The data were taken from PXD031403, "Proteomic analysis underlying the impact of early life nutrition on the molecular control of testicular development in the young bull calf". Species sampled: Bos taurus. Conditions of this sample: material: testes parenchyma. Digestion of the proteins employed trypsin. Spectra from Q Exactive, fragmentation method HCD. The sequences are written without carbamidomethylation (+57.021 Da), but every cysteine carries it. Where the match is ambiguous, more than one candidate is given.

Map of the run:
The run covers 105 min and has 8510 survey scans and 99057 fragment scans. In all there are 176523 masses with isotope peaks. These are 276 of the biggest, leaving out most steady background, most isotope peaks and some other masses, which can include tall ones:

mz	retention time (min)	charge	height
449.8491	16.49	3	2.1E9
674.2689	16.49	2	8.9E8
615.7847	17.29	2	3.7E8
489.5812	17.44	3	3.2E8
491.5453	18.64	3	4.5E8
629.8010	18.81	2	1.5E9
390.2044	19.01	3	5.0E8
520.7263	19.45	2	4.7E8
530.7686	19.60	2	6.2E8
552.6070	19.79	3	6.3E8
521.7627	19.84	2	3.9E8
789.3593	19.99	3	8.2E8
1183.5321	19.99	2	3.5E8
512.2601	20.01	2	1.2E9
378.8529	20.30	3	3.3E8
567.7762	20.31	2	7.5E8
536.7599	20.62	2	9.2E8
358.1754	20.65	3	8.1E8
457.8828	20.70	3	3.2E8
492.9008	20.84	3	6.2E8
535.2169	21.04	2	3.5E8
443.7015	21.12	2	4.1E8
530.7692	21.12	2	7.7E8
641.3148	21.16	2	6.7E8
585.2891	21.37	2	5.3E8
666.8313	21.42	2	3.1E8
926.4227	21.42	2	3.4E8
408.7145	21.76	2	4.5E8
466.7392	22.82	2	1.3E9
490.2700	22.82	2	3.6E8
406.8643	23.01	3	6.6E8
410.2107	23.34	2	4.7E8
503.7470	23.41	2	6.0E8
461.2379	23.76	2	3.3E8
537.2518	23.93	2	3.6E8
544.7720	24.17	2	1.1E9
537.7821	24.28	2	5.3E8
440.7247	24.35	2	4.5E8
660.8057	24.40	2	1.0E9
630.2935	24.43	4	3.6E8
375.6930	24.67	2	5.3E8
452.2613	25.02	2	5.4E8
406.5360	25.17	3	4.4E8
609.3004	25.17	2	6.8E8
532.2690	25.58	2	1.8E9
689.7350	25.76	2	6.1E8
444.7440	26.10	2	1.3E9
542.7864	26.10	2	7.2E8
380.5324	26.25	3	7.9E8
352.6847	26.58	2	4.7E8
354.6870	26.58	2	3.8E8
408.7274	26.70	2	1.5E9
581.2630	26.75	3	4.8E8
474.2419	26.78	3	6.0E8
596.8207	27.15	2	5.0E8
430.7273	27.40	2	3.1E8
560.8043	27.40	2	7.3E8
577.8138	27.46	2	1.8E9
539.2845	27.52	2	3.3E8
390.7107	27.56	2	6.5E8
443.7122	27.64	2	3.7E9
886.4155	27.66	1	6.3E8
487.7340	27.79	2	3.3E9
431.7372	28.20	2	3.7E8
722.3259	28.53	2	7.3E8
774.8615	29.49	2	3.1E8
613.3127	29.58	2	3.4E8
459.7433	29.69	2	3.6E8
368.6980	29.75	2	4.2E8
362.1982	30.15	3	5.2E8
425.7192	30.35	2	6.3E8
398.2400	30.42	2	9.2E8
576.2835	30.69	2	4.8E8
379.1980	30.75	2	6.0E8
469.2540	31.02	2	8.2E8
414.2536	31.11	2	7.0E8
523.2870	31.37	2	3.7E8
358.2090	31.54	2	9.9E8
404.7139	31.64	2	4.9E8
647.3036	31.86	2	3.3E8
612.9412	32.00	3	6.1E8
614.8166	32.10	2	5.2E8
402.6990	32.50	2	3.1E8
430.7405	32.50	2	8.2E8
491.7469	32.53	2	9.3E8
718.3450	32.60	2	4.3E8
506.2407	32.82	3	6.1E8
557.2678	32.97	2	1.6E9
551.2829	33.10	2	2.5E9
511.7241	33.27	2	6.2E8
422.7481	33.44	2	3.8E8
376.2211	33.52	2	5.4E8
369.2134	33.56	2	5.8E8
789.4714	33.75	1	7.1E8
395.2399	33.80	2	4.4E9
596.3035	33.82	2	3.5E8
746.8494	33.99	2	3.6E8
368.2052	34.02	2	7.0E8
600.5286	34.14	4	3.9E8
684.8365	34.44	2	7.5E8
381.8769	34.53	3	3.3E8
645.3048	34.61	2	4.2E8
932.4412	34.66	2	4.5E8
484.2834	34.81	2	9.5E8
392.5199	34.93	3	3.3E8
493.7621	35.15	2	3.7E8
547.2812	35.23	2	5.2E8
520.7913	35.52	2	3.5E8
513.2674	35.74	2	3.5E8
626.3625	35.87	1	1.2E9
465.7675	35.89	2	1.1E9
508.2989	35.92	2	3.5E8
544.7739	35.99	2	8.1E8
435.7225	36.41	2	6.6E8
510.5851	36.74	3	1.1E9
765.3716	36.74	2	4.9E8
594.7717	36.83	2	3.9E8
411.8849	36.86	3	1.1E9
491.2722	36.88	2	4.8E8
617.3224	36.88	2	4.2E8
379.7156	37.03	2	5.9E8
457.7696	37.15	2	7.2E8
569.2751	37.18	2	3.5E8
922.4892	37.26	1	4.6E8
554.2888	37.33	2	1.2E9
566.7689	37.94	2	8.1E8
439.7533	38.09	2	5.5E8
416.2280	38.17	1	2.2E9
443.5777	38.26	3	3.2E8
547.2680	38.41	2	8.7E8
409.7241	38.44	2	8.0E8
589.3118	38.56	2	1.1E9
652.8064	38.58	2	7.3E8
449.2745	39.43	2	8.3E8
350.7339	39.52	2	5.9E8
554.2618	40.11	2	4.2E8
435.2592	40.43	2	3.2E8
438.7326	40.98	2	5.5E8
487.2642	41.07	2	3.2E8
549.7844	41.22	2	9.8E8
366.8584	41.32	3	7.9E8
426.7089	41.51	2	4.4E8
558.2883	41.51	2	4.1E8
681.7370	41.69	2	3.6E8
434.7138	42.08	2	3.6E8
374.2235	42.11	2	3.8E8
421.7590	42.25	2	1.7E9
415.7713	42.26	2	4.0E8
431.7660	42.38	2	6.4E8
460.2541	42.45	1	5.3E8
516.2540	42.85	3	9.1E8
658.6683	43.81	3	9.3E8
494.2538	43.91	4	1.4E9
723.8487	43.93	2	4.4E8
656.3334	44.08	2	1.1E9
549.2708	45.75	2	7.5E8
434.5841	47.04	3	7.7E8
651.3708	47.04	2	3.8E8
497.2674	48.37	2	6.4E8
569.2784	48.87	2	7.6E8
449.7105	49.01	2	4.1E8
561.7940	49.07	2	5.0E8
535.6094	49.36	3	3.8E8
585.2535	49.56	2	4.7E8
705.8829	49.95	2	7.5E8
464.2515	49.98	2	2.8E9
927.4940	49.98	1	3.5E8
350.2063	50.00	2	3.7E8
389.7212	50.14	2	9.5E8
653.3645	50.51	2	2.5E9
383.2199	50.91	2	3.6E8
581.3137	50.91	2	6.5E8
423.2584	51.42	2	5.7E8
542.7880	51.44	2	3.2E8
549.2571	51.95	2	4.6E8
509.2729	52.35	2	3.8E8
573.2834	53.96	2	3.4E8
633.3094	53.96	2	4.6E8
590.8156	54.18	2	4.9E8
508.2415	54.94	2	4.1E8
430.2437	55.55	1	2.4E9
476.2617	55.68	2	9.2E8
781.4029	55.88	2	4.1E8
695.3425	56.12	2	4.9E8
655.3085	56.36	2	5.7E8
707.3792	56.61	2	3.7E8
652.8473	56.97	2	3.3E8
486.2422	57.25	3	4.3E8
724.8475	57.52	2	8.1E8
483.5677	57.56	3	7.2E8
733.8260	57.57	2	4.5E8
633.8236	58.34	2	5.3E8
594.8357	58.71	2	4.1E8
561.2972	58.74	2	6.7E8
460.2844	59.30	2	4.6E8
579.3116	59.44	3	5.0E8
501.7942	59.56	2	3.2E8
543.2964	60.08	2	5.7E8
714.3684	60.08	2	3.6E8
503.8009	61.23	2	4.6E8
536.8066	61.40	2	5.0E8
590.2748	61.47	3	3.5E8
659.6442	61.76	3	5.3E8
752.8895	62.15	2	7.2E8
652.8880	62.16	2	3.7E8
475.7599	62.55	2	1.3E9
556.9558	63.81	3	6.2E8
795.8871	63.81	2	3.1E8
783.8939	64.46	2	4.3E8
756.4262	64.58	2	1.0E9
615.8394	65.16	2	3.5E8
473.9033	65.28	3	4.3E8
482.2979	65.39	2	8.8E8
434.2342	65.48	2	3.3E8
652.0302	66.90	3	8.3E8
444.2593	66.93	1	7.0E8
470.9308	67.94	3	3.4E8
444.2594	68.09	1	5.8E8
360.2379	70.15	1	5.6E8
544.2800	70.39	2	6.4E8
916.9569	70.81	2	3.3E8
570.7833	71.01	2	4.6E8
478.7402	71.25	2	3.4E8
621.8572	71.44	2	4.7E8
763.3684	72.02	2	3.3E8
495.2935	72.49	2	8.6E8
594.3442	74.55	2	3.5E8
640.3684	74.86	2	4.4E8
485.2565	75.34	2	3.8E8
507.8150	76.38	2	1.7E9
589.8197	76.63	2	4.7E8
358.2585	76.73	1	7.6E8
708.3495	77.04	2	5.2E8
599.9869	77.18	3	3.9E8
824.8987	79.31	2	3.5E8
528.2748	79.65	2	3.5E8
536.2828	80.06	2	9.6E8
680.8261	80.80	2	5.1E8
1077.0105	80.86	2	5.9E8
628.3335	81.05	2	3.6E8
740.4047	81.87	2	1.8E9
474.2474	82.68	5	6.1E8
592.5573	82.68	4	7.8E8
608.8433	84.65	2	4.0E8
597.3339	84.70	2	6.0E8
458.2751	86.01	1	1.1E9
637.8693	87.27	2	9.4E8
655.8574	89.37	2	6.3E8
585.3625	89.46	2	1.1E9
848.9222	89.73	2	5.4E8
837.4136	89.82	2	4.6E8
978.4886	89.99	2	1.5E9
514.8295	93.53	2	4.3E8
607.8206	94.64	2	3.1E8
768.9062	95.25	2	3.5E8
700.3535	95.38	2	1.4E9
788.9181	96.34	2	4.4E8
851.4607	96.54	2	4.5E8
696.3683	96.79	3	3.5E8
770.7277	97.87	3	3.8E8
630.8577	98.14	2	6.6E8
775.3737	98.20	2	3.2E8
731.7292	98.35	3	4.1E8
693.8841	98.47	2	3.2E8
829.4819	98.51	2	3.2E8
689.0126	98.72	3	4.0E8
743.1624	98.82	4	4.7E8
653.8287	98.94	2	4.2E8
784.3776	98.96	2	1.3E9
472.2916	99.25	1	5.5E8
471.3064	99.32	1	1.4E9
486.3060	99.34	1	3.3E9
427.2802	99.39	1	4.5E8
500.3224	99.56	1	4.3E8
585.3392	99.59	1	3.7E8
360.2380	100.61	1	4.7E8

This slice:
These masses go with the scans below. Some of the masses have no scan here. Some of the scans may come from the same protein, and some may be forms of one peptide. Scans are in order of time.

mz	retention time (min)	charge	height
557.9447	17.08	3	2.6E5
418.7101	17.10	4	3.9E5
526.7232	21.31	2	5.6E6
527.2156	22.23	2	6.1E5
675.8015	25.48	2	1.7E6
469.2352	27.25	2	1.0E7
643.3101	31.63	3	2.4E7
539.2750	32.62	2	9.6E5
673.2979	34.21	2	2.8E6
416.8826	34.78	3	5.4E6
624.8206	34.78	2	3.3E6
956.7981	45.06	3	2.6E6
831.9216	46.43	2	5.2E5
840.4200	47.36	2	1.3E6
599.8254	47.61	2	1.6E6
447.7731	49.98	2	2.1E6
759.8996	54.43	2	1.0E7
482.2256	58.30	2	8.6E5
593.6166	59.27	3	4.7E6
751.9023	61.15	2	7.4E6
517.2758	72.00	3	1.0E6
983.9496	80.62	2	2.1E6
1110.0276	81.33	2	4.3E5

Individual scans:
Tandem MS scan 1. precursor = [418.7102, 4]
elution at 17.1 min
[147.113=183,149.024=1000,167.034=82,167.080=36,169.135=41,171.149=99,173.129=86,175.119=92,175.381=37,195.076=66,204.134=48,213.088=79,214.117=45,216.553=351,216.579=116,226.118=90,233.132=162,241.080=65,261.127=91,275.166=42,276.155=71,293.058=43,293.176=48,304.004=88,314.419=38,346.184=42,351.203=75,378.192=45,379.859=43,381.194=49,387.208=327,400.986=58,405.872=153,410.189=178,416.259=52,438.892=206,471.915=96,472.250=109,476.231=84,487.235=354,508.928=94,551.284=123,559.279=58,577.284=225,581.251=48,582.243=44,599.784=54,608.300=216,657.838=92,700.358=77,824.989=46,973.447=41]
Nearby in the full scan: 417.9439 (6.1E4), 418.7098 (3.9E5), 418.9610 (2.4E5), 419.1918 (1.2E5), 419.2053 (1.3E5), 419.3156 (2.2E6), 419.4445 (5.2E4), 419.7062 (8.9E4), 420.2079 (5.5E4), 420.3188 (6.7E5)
Call: EEVVNKPDREEAEK [0.99]
Annotation: y8 2+ 487.235, y10 2+ 608.300, y11 3+ 438.892, y1 147.113, y10 3+ 405.872, y9 2+ 551.284, y12 3+ iso1 472.250, y12 3+ 471.915, y11 2+ 657.838, y4 476.231, y2 276.155, b2-H2O 241.080, y10-NH3 2+ 599.784, y6 2+ 381.194, y8 973.447

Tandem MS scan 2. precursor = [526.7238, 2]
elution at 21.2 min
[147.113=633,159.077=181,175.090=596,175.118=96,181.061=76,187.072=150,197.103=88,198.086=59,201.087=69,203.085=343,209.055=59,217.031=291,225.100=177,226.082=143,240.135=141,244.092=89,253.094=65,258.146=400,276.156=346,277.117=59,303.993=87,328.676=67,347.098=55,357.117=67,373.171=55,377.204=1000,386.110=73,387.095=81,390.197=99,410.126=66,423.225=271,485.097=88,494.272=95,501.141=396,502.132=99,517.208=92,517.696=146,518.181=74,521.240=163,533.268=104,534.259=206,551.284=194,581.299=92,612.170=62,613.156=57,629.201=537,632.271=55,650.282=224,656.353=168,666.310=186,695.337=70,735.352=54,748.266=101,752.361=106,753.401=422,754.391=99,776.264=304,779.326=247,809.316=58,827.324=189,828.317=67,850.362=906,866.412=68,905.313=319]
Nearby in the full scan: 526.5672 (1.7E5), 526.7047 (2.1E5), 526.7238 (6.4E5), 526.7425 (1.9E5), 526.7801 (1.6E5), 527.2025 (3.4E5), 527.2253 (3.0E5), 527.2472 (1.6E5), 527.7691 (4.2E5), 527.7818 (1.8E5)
Call: AMAEEMNEK [0.99]
Annotation: y7 850.362, y1 147.113, a2 175.090, y2-H2O 258.146, y2 276.156, b2 203.085, y6 779.326, y5 650.282, y4 521.240, y3 390.197, y5-H2O 632.271, y3-NH3 373.171

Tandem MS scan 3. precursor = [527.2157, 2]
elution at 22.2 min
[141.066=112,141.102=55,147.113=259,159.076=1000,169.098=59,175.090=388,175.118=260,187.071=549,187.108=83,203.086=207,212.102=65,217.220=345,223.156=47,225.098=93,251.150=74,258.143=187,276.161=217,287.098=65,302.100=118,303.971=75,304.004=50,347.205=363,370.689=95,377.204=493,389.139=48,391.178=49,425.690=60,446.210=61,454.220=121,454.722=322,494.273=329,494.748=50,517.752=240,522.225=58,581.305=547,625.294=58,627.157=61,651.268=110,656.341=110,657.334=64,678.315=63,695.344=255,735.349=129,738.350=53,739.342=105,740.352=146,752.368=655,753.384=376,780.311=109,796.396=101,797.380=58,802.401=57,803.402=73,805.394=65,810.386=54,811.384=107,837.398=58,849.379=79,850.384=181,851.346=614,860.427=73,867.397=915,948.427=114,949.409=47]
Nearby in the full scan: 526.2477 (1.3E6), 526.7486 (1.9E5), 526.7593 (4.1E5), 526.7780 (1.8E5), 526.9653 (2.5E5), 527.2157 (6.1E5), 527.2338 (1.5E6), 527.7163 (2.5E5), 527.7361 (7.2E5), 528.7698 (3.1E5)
Against scan 2, this peptide measures about 0.98 Da heavier. Shared peaks include that scan's b2, y1 and y2. Moved by the same mass: that scan's y3 to 391.178, y4 to 522.225, y5 to 651.268, y6 to 780.311, y7 to 851.346.
Call: AMAEEMN[+0.9840]EK [0.99]
Annotation: y7 851.346, a2 175.090, y1 147.113, y2 276.161, b2 203.086, y2-H2O 258.143, y5 651.268, y6 780.311, y4 522.225, y3 391.178

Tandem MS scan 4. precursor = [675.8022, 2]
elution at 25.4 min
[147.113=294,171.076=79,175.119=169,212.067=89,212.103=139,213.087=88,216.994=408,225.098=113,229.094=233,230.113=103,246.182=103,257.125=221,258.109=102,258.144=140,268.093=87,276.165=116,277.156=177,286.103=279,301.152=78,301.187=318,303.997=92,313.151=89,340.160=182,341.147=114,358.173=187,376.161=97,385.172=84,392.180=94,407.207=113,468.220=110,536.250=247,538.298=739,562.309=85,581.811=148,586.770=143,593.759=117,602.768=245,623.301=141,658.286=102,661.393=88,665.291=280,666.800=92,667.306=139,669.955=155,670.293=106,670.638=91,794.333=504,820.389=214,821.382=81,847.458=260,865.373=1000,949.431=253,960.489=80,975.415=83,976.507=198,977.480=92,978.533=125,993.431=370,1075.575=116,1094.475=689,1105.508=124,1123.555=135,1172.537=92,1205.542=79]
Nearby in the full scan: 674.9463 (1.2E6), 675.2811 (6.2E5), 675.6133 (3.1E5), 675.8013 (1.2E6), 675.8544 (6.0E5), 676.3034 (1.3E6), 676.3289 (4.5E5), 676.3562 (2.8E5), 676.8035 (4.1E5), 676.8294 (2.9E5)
Call: GAQTQAEEEMTR [0.99]
Annotation: y7 865.373, y9 1094.475, y6 794.333, y8 993.431, y5 665.291, y4 536.250, y10-H2O 2+ 602.768, b3 257.125, b4 358.173, b4-H2O 340.160, y1 175.119, p-H2O 2+ iso1 667.306, y2 276.165, b4-NH3 341.147, y3 407.207, b5-H2O 468.220, p-H2O 2+ 666.800, y8-H2O 975.415, internal AQT 301.152

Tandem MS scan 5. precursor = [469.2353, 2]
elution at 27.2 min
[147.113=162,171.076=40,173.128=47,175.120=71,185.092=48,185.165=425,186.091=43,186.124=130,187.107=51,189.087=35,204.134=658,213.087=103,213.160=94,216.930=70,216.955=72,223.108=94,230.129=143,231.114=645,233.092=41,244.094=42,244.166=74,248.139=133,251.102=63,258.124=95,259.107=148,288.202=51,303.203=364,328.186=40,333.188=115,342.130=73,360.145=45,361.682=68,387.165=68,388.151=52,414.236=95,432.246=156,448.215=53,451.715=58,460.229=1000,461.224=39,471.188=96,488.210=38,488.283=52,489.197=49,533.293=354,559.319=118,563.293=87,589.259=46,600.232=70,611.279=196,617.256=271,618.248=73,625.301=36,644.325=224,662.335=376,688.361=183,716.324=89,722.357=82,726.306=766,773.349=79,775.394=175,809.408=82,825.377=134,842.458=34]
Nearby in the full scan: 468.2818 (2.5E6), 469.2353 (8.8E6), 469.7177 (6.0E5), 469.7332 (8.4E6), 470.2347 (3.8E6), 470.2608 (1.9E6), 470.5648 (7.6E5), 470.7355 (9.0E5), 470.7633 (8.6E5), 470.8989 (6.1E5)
Call: QFETEVGK [0.99]
Annotation: p-H2O 2+ 460.229, y2 204.134, y6 662.335, y3 303.203, y5 533.293, b5-H2O 617.256, y6-H2O 644.325, y1 147.113, y4 432.246, b2-NH3 259.107, a2 248.139, y2-H2O 186.124, y4-H2O 414.236, b2-H2O 258.124, b6-H2O 716.324, y7 809.408, b7-H2O 773.349, b3-H2O 387.165, b3-NH3 388.151, y2-NH3 187.107, b4-NH3 489.197, b4-H2O 488.210
Looks chimeric with: YSEAAELR [z=2] - y1 175.120, b2 251.102, y2 288.202, y4 488.283, y5 559.319, y6 688.361, y7 775.394

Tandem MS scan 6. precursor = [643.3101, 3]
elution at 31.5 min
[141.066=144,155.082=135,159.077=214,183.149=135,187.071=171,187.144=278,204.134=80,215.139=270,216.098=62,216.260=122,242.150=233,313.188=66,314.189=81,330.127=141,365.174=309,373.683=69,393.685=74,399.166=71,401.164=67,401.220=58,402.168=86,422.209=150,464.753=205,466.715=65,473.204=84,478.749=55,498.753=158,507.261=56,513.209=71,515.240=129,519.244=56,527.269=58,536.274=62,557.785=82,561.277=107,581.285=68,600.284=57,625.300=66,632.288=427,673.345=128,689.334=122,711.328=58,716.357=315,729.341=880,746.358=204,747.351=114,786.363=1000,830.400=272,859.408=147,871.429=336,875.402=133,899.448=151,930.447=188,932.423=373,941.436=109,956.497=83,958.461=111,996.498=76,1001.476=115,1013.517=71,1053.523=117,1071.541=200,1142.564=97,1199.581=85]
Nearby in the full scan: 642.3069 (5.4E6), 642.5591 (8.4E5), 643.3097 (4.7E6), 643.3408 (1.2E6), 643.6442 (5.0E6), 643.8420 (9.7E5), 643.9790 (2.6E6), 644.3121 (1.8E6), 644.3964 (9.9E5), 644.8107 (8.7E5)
Call: GEP[+15.9949]GPHGVQGPIGPP[+15.9949]GEEGK [0.65]
Annotation: y8 786.363, y7 729.341, y6 632.288, b10 932.423, y18 2+ 871.429, y7 2+ 365.174, a2 159.077, b2 187.071, y10 2+ 498.753, y9 899.448, internal GP 155.082, b9 875.402, b11 2+ 515.240, y11 1053.523, internal P[+15.9949]GPHGV 561.277, b12 1142.564, b13 1199.581, y2 204.134, y10 996.498, y8 2+ 393.685, y18 3+ 581.285, b10 2+ 466.715, y7-H2O 711.328, y11 2+ 527.269, y5 519.244

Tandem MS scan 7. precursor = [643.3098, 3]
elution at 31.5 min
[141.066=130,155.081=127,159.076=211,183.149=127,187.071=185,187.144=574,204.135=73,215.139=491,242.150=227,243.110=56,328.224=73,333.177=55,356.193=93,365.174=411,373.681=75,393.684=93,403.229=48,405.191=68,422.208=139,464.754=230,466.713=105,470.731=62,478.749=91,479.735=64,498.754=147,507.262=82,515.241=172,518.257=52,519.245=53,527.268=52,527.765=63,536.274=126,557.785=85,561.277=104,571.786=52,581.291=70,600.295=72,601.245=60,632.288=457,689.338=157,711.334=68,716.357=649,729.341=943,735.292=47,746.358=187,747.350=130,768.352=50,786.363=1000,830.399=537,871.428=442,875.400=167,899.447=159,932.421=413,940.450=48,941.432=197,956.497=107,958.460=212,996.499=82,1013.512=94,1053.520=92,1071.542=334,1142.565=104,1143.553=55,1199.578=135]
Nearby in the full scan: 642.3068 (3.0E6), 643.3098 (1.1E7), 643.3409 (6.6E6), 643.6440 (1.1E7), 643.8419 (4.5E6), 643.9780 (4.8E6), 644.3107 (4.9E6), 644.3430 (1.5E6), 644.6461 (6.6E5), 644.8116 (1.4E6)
Call: GEP[+15.9949]GPHGVQGPIGPP[+15.9949]GEEGK [0.70]
Annotation: y8 786.363, y7 729.341, y6 632.288, y18 2+ 871.428, b10 932.421, y7 2+ 365.174, a2 159.076, b2 187.071, b11 2+ 515.241, b9 875.400, y9 899.447, y10 2+ 498.754, b13 1199.578, internal GP 155.081, b10 2+ 466.713, b12 1142.565, internal P[+15.9949]GPHGV 561.277, y8 2+ 393.684, y11 1053.520, y10 996.499, y2 204.135, b13 2+ 600.295, y18 3+ 581.291, internal P[+15.9949]GPH 405.191, y7-H2O 711.334, y11 2+ iso1 527.765, y3 333.177, y5 519.245, y11-H2O 2+ 518.257, y11 2+ 527.268, b12 2+ 571.786, y8-H2O 768.352

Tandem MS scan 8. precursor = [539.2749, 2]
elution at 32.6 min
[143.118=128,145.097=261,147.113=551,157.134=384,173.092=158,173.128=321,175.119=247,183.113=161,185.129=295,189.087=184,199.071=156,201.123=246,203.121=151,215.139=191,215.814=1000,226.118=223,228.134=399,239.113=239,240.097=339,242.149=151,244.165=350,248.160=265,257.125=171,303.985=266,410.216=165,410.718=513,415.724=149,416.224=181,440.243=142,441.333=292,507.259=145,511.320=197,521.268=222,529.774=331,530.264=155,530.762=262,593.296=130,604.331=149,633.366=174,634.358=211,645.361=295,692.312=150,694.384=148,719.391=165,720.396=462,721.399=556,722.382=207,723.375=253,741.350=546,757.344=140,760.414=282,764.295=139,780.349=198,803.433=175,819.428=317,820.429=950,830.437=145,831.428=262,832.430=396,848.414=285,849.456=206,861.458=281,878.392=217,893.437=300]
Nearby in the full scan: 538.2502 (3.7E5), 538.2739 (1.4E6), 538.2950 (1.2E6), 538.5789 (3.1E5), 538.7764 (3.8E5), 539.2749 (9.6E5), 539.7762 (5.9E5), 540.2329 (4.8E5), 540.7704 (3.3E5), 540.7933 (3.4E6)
Call: DTTGVENLTK [0.90]
Annotation: y1 147.113, y7 760.414, y8 861.458, y2 248.160, p-NH3 2+ 530.762, a2 189.087, b2-H2O 199.071, p-H2O 2+ 530.264, y5 604.331

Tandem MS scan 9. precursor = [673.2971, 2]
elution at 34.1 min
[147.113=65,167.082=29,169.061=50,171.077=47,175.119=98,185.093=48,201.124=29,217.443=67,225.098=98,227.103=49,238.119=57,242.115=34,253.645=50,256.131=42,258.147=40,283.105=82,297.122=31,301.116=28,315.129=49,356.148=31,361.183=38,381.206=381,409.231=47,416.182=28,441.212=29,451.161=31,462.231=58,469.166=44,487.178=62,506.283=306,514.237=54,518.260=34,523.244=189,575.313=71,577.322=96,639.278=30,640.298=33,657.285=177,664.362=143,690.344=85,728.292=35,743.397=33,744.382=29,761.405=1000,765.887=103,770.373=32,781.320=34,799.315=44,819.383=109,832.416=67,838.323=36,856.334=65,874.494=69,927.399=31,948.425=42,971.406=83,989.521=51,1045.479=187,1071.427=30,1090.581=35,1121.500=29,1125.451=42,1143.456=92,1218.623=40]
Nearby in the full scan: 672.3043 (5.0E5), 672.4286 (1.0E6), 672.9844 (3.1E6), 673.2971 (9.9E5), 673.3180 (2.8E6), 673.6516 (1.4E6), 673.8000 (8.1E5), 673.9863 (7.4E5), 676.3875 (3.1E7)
Call: EGNPEEDLTADR [0.99]
Annotation: y9 2+ 523.244, y9 1045.479, y7 819.383, y1 175.119, y6 690.344, b3-H2O 283.105, y5 575.313, y4 462.231, y9-H2O 2+ 514.237, b2-H2O 169.061, y8 948.425, y3 361.183, internal PEE 356.148, b3 301.116

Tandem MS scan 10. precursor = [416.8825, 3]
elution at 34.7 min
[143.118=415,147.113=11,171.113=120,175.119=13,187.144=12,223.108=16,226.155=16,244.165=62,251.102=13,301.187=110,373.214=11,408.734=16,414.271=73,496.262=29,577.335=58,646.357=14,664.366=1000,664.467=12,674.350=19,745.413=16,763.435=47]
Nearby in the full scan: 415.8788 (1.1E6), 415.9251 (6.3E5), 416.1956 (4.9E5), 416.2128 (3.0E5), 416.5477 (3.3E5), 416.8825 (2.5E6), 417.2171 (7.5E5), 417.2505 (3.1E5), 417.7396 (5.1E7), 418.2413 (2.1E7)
Call: DGPAVALEPSHR [0.60]
Annotation: y4 496.262, y1 175.119
Looks chimeric with: AVSYLGPK [z=2] - y1 147.113, b2 171.113, y2 244.165, y3 301.187, y4 414.271, y5 577.335, y6 664.366, y7 763.435

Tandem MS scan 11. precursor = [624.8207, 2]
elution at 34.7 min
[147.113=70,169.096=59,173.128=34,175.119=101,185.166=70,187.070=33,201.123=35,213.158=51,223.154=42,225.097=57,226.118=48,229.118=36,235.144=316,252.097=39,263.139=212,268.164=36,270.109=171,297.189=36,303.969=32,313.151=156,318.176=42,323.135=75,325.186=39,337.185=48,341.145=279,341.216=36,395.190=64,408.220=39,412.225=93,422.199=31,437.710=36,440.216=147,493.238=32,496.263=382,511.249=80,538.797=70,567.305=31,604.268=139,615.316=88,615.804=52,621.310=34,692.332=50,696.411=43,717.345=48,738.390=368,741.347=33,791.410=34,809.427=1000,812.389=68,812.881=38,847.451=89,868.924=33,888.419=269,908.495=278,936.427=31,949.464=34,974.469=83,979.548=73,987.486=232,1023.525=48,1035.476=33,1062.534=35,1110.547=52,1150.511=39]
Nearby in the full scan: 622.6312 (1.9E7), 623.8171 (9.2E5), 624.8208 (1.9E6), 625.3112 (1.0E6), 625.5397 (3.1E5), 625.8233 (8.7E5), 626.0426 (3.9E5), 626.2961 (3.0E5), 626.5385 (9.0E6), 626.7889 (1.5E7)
Call: DGPAVALEPSHR [0.99]
Annotation: y7 809.427, y4 496.263, y6 738.390, b4 341.145, y8 908.495, b3 270.109, a4 313.151, b5 440.216, y1 175.119, b6 511.249, b4-H2O 323.135, y10 2+ 538.797, internal PA 169.096, internal SH 225.097, internal GPA 226.118, internal GPAV 325.186, b3-H2O 252.097, internal PAV 268.164, y7-H2O 791.410, b6-H2O 493.238, b5-H2O 422.199, y11 2+ 567.305

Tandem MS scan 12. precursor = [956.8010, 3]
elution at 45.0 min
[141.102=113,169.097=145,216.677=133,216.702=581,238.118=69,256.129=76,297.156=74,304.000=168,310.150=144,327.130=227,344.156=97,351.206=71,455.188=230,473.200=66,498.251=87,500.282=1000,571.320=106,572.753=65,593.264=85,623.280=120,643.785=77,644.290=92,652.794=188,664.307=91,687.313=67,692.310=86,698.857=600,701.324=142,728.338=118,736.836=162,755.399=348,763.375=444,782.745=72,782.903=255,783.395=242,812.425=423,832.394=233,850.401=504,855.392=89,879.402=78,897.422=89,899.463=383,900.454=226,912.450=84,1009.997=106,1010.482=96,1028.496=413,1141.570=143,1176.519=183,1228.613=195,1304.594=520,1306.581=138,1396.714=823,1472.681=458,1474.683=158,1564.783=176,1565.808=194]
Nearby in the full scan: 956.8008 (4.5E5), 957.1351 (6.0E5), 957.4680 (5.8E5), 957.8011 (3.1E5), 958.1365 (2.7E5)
Call: TAHPADAVSPGGDQPAPASLESGPSAPGAQK [0.99]
Annotation: y5 500.282, y15 1396.714, y15 2+ 698.857, b14 1304.594, b9 850.401, b16 1472.681, b8 763.375, y9 812.425, y11 1028.496, y10 899.463, y8 755.399, y17 2+ 782.903, b9-H2O 832.394, internal PGGDQ 455.188, internal PGGD 327.130, y13 1228.613, b14 2+ 652.794, b13 1176.519, y17 1564.783, b16 2+ 736.836, internal PA 169.097, b3 310.150, y12 1141.570, b15 2+ 701.324, b16-NH3 2+ 728.338, internal PA-CO 141.102, y6 571.320, y22 2+ 1009.997, y11-H2O 1010.482, b14-NH3 2+ 644.290, b7 664.307, b19-H2O 2+ 855.392, internal PASLE 498.251, b15-H2O 2+ 692.310, b6 593.264, b20-NH3 2+ 912.450, b14-H2O 2+ 643.785, internal PAS 256.129, internal QPA 297.156, internal PAS-H2O 238.118

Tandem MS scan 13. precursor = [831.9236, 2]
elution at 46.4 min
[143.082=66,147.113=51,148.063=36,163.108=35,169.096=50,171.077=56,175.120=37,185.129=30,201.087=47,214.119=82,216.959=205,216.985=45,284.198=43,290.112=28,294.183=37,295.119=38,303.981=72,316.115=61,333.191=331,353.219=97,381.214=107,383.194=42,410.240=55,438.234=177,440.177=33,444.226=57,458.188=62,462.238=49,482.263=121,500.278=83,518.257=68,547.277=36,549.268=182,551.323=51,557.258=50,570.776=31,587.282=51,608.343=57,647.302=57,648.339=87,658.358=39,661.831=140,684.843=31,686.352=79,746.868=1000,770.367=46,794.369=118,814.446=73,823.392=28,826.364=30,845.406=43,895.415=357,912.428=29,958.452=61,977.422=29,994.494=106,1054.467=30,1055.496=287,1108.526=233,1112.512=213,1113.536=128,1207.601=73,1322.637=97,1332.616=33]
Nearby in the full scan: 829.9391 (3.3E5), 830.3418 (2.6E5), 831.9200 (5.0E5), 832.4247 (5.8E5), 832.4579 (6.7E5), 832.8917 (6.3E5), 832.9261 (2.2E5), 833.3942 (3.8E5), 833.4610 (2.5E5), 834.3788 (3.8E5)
Call: GLP[+15.9949]GPLGPP[+15.9949]GPSGP[+15.9949]TGEK [0.65]; else GLP[+15.9949]GPLGPP[+15.9949]GP[+15.9949]SGPTGEK [0.05]
The fragments leave the site open.
Annotation for the first candidate: y16 2+ 746.868, y11 1055.496, y12 1112.512, b5 438.234, y14 2+ 661.831, internal LP[+15.9949]GP 381.214, y14 1322.637, y13-H2O 1207.601, y10 958.452, b7 608.343, a5 410.240, y1 147.113, b6 551.323, y8-H2O 770.367, y9 845.406, y5 547.277, p-NH3 2+ 823.392

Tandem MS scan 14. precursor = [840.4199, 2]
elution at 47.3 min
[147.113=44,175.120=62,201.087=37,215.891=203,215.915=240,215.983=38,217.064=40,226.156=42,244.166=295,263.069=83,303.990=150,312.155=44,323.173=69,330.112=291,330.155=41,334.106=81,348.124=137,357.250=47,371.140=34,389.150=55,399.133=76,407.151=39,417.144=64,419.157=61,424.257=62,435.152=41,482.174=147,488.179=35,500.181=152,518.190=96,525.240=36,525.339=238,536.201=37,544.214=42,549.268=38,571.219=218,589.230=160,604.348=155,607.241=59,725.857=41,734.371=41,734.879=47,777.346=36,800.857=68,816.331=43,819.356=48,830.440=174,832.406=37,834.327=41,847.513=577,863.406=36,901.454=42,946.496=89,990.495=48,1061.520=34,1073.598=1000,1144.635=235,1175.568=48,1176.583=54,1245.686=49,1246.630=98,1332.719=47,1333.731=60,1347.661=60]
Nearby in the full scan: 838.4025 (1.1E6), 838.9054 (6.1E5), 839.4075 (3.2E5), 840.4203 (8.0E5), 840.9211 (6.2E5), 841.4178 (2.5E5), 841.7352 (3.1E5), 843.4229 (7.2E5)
Call: EAM[+15.9949]STAPEPPQPALPK [0.99]
Annotation: y10 1073.598, y8 847.513, y2 244.166, b3-H2O 330.112, y5 525.339, y11 1144.635, b6-H2O 589.230, internal PPQPAL 604.348, b3 348.124, b5-H2O 518.190, internal PPQ 323.173, b4-H2O 417.144, y8 2+ 424.257, y13 iso1 1333.731, b6 607.241, y12 1245.686, y13 1332.719, y3 357.250, y1 147.113, y2-H2O 226.156, b4 435.152, internal PEPPQ 549.268, b2 201.087, b5 536.201

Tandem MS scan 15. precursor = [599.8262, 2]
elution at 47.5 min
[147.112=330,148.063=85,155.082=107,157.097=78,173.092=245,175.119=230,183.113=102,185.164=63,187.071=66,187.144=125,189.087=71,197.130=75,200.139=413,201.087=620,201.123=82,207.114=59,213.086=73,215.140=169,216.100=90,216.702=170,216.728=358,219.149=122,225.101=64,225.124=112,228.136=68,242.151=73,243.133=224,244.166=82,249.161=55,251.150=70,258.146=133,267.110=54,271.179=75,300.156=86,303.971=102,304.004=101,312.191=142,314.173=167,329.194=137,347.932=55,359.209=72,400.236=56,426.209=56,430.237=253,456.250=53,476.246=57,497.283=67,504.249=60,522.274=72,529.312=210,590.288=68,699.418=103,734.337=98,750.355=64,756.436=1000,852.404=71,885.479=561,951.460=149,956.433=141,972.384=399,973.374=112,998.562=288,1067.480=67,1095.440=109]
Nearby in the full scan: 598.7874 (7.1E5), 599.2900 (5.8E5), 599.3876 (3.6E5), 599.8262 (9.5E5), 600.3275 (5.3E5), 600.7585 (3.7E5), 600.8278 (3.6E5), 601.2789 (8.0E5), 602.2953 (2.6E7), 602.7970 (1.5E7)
Call: AELEGVAVTGPR [0.99]
Annotation: y8 756.436, b2 201.087, y9 885.479, y10 998.562, y4 430.237, a2 173.092, y1 175.119, y5 529.312, b3 314.173, y3 329.194, internal VTG 258.146, y7 699.418, internal LEG 300.156, internal GVA 228.136

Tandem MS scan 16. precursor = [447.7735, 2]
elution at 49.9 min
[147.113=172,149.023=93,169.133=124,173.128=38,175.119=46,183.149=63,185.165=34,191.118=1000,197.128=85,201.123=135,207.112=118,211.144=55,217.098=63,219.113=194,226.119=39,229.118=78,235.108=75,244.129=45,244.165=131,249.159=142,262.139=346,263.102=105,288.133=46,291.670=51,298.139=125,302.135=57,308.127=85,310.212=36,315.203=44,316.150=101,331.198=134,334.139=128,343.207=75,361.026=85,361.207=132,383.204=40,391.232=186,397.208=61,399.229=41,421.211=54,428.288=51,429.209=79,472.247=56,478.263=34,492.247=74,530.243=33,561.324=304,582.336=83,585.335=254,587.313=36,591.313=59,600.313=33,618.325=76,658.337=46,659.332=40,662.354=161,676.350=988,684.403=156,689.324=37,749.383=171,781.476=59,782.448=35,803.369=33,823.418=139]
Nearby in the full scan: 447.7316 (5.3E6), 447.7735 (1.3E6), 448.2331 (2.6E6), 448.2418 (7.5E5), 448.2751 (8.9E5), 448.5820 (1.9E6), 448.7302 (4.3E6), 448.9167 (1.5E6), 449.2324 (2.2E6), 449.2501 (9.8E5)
Call: LPVLEPAR [0.90]
Annotation: y5 585.335, y7 2+ 391.232, y6 684.403, y3 343.207, a2 183.149, y4 472.247, b2 211.144, y1 175.119, b3 310.212
Looks chimeric with: AFDLSVDK [z=2] - y1 147.113, b2 219.113, y2 262.139, b3 334.139, y3 361.207, y5 561.324, y6 676.350, y7 823.418

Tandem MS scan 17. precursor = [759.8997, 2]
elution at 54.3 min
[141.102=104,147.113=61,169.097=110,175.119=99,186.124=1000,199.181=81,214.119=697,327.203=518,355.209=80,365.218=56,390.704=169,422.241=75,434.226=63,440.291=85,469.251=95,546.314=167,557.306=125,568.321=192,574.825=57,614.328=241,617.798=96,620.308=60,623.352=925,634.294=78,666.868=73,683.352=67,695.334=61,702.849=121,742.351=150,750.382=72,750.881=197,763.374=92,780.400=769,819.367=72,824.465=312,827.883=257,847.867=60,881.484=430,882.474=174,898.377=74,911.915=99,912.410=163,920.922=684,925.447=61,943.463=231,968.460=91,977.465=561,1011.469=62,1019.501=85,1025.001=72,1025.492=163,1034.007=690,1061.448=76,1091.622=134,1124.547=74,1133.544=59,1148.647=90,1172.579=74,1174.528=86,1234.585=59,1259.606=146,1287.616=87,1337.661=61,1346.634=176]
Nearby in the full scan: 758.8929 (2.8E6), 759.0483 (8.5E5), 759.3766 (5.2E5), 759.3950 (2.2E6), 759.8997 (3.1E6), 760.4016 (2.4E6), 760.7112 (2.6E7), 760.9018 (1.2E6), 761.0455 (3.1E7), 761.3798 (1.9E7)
Call: EGSPGPLGPIGP[+15.9949]P[+15.9949]GVR [0.70]
Annotation: y13 2+ 623.352, y9 881.484, y8 824.465, y6 614.328, y11 2+ 546.314, y11 1091.622, y5 557.306, y1 175.119, y12 1148.647, internal PGPLG 422.241, y14 2+ 666.868, b8 695.334, b7-H2O 620.308, y12 2+ 574.825, internal PGPL 365.218

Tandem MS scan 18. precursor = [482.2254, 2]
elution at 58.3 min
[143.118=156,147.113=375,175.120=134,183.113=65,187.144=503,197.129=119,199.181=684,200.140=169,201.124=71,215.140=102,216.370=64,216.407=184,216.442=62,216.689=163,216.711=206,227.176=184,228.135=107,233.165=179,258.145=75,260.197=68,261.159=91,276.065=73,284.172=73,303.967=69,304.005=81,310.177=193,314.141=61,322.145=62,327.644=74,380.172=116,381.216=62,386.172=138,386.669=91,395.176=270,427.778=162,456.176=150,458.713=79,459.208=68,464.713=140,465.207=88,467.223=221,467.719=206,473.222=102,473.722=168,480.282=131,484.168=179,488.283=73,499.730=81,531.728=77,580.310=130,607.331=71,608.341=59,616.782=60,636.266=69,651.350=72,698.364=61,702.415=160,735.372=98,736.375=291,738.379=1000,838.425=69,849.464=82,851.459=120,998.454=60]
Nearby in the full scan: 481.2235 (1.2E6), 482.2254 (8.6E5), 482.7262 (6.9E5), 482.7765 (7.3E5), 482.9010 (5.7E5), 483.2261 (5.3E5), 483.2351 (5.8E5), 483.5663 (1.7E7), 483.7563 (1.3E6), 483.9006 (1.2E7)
Call: not identified

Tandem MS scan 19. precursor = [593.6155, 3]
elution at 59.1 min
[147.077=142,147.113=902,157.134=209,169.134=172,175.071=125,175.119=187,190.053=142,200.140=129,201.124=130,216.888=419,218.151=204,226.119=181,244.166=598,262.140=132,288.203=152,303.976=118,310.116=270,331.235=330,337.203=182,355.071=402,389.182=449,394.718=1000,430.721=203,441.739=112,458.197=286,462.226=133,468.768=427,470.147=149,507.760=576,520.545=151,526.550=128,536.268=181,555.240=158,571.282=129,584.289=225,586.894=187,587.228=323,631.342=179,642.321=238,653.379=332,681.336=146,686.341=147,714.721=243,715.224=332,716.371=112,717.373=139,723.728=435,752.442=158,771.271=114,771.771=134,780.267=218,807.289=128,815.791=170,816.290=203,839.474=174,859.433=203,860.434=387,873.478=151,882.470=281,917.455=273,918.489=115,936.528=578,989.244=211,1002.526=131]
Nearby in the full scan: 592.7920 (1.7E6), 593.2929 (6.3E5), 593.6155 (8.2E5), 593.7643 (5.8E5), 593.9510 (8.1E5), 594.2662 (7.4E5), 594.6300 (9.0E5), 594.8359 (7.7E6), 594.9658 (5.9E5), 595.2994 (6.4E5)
Call: SSNEFDYPSVGQLAHK [0.90]
Annotation: y1 147.113, y9 936.528, y9 2+ 468.768, y6 653.379, y8 839.474, y7 752.442, a2 147.077, b2 175.071

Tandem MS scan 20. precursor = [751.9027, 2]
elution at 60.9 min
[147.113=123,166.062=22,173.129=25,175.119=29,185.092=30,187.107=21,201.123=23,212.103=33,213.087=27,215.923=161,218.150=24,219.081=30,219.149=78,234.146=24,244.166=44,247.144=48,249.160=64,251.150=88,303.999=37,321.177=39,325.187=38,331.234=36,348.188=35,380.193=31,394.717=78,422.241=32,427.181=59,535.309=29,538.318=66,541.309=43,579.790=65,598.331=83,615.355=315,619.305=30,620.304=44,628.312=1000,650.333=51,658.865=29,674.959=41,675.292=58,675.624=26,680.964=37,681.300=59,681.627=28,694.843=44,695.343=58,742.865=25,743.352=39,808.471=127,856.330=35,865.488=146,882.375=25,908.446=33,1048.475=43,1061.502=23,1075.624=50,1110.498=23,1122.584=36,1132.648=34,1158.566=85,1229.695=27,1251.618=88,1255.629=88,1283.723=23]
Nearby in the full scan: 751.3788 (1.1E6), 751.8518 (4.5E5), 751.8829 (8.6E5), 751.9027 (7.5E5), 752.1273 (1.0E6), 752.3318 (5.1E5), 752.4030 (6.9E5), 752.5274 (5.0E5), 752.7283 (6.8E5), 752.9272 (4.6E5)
Call: EGSPGPLGPIGPP[+15.9949]GVR [0.70]
Annotation: y13 2+ 615.355, y9 865.488, y8 808.471, y6 598.331, y11 2+ 538.318, b8 695.343, y11 1075.624, b7-H2O 620.304, y5 541.309, internal GPLG 325.187, y12 1132.648, internal PGPLG 422.241, y14 2+ 658.865, y1 175.119, y13 1229.695

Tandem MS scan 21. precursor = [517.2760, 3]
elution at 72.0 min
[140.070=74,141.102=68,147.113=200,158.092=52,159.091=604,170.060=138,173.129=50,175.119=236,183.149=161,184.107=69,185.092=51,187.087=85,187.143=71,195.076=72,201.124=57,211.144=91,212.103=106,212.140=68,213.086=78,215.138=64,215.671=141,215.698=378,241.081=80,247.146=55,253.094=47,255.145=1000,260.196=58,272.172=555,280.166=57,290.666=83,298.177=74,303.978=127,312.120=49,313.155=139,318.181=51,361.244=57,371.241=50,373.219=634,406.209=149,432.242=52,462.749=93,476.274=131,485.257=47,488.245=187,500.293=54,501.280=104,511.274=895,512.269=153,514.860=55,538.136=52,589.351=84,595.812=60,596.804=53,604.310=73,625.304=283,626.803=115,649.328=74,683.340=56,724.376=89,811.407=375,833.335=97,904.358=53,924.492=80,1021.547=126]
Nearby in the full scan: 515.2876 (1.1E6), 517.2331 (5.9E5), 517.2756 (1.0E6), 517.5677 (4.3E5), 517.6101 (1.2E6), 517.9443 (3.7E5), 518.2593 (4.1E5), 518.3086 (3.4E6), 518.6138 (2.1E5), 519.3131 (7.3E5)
Call: QTLWPLSVHDPTR [0.98]
Annotation: y9 2+ 511.274, y3 373.219, imm(W) 159.091, y7 811.407, y5 625.304, y1 175.119, y4 488.245, internal PL-CO 183.149, y7 2+ 406.209, y5 2+ 313.155, y9 1021.547, b2-H2O 212.103, y8 2+ 462.749, internal PL 211.144, y6 724.376, y8 924.492, b2-NH3 213.086, internal PLSVHD 649.328, internal PLS 298.177, y10 2+ 604.310, internal TL-CO 187.143, internal TL 215.138, y10-NH3 2+ 595.812, internal LS 201.124, internal PLS-H2O 280.166, y1-NH3 158.092, internal LS-CO 173.129, internal HD 253.094

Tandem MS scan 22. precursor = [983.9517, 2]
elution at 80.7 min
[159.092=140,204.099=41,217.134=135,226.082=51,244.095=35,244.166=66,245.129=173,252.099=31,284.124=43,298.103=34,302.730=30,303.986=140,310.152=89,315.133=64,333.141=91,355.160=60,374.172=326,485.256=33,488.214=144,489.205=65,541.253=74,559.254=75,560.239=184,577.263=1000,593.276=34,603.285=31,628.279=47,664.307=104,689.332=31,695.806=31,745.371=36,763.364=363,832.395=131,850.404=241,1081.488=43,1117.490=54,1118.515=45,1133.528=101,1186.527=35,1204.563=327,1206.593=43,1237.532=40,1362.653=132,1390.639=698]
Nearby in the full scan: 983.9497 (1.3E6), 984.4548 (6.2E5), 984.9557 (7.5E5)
Call: TAHPADAVSPGEAWPFENA [0.99]
Annotation: y5 577.263, b14 1390.639, b8 763.364, b13 1204.563, internal PFE 374.172, b9 850.404, y5-NH3 560.239, internal PF 245.129, internal PFEN 488.214, imm(W) 159.092, internal PF-CO 217.134, a14 1362.653, b9-H2O 832.395, b7 664.307, b12 1133.528, y3 333.141, b3 310.152, y5-H2O 559.254, y3-H2O 315.133, internal PADA 355.160, y10 1117.490, internal EN-H2O 226.082, internal PAD 284.124, y2 204.099, b8-H2O 745.371, internal EN 244.095, b6 593.276

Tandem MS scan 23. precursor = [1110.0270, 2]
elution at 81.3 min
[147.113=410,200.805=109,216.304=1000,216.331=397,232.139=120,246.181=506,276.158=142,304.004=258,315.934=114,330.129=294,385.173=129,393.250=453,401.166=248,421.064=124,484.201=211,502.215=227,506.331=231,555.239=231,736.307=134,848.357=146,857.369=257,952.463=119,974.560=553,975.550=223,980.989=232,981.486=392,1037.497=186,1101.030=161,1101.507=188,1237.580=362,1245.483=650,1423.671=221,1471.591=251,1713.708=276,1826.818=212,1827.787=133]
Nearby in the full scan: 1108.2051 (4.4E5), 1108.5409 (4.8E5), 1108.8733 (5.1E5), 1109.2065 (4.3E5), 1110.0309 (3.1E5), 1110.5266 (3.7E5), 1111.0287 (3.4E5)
Call: [+42.0106]-TDAATANGDDRDPEIELFVK [0.99]
Annotation: b12 1245.483, y8 974.560, y2 246.181, y3 393.250, y1 147.113, y18 2+ iso1 981.486, b3 330.129, b16 1713.708, b16 2+ 857.369, b14 1471.591, b4 401.166, y18 2+ 980.989, b6-H2O 555.239, y4 506.331, b5 502.215, b17 1826.818, b5-H2O 484.201, p-NH3 2+ 1101.507, p-H2O 2+ 1101.030, b16-H2O 2+ 848.357, b14 2+ 736.307

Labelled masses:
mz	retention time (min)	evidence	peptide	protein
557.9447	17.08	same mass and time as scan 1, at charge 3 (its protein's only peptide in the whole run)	EEVVNKPDREEAEK	SMG6 (rests on one peptide)
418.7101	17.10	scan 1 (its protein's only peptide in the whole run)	EEVVNKPDREEAEK	SMG6 (rests on one peptide)
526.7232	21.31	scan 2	AMAEEMNEK	CAV1
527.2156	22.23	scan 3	AMAEEMN[+0.9840]EK	CAV1
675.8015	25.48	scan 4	GAQTQAEEEMTR	FSTL1
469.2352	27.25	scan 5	QFETEVGK	ITGB2
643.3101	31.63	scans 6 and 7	GEP[+15.9949]GPHGVQGPIGPP[+15.9949]GEEGK (uncertain)	COL5A2, if the peptide is right
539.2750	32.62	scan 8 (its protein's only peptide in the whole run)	DTTGVENLTK	R3HDM1 (rests on one peptide)
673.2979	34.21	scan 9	EGNPEEDLTADR	CAPG
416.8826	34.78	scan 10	DGPAVALEPSHR (uncertain)	CCDC9, if the peptide is right
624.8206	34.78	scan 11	DGPAVALEPSHR	CCDC9
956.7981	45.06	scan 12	TAHPADAVSPGGDQPAPASLESGPSAPGAQK	CCDC9
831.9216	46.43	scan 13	GLP[+15.9949]GPLGPP[+15.9949]GPSGP[+15.9949]TGEK (uncertain)	COL5A2, if the peptide is right
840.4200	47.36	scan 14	EAM[+15.9949]STAPEPPQPALPK	CCDC9
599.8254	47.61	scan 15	AELEGVAVTGPR	CCDC9
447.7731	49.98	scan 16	LPVLEPAR	SLC38A10
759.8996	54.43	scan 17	EGSPGPLGPIGP[+15.9949]P[+15.9949]GVR (uncertain)	COL5A2, if the peptide is right
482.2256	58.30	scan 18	unknown	-
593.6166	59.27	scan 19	SSNEFDYPSVGQLAHK	ITGB2
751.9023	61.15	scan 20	EGSPGPLGPIGPP[+15.9949]GVR (uncertain)	COL5A2, if the peptide is right
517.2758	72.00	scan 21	QTLWPLSVHDPTR	TPRG1L
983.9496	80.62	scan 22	TAHPADAVSPGEAWPFENA	a variant or close relative of CCDC9
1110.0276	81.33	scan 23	[+42.0106]-TDAATANGDDRDPEIELFVK	CLIC5

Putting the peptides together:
- Scans 5 and 19: 2 peptides of Integrin beta-2 (ITGB2, P32592). These scans cover residues 216-223 and 295-310 of its 769 residues.
- Scans 11, 12, 14, 15 and 22: 5 peptides of Coiled-coil domain containing 9 (CCDC9, F6QX85) or of its close relatives. Scan 10 may belong here too.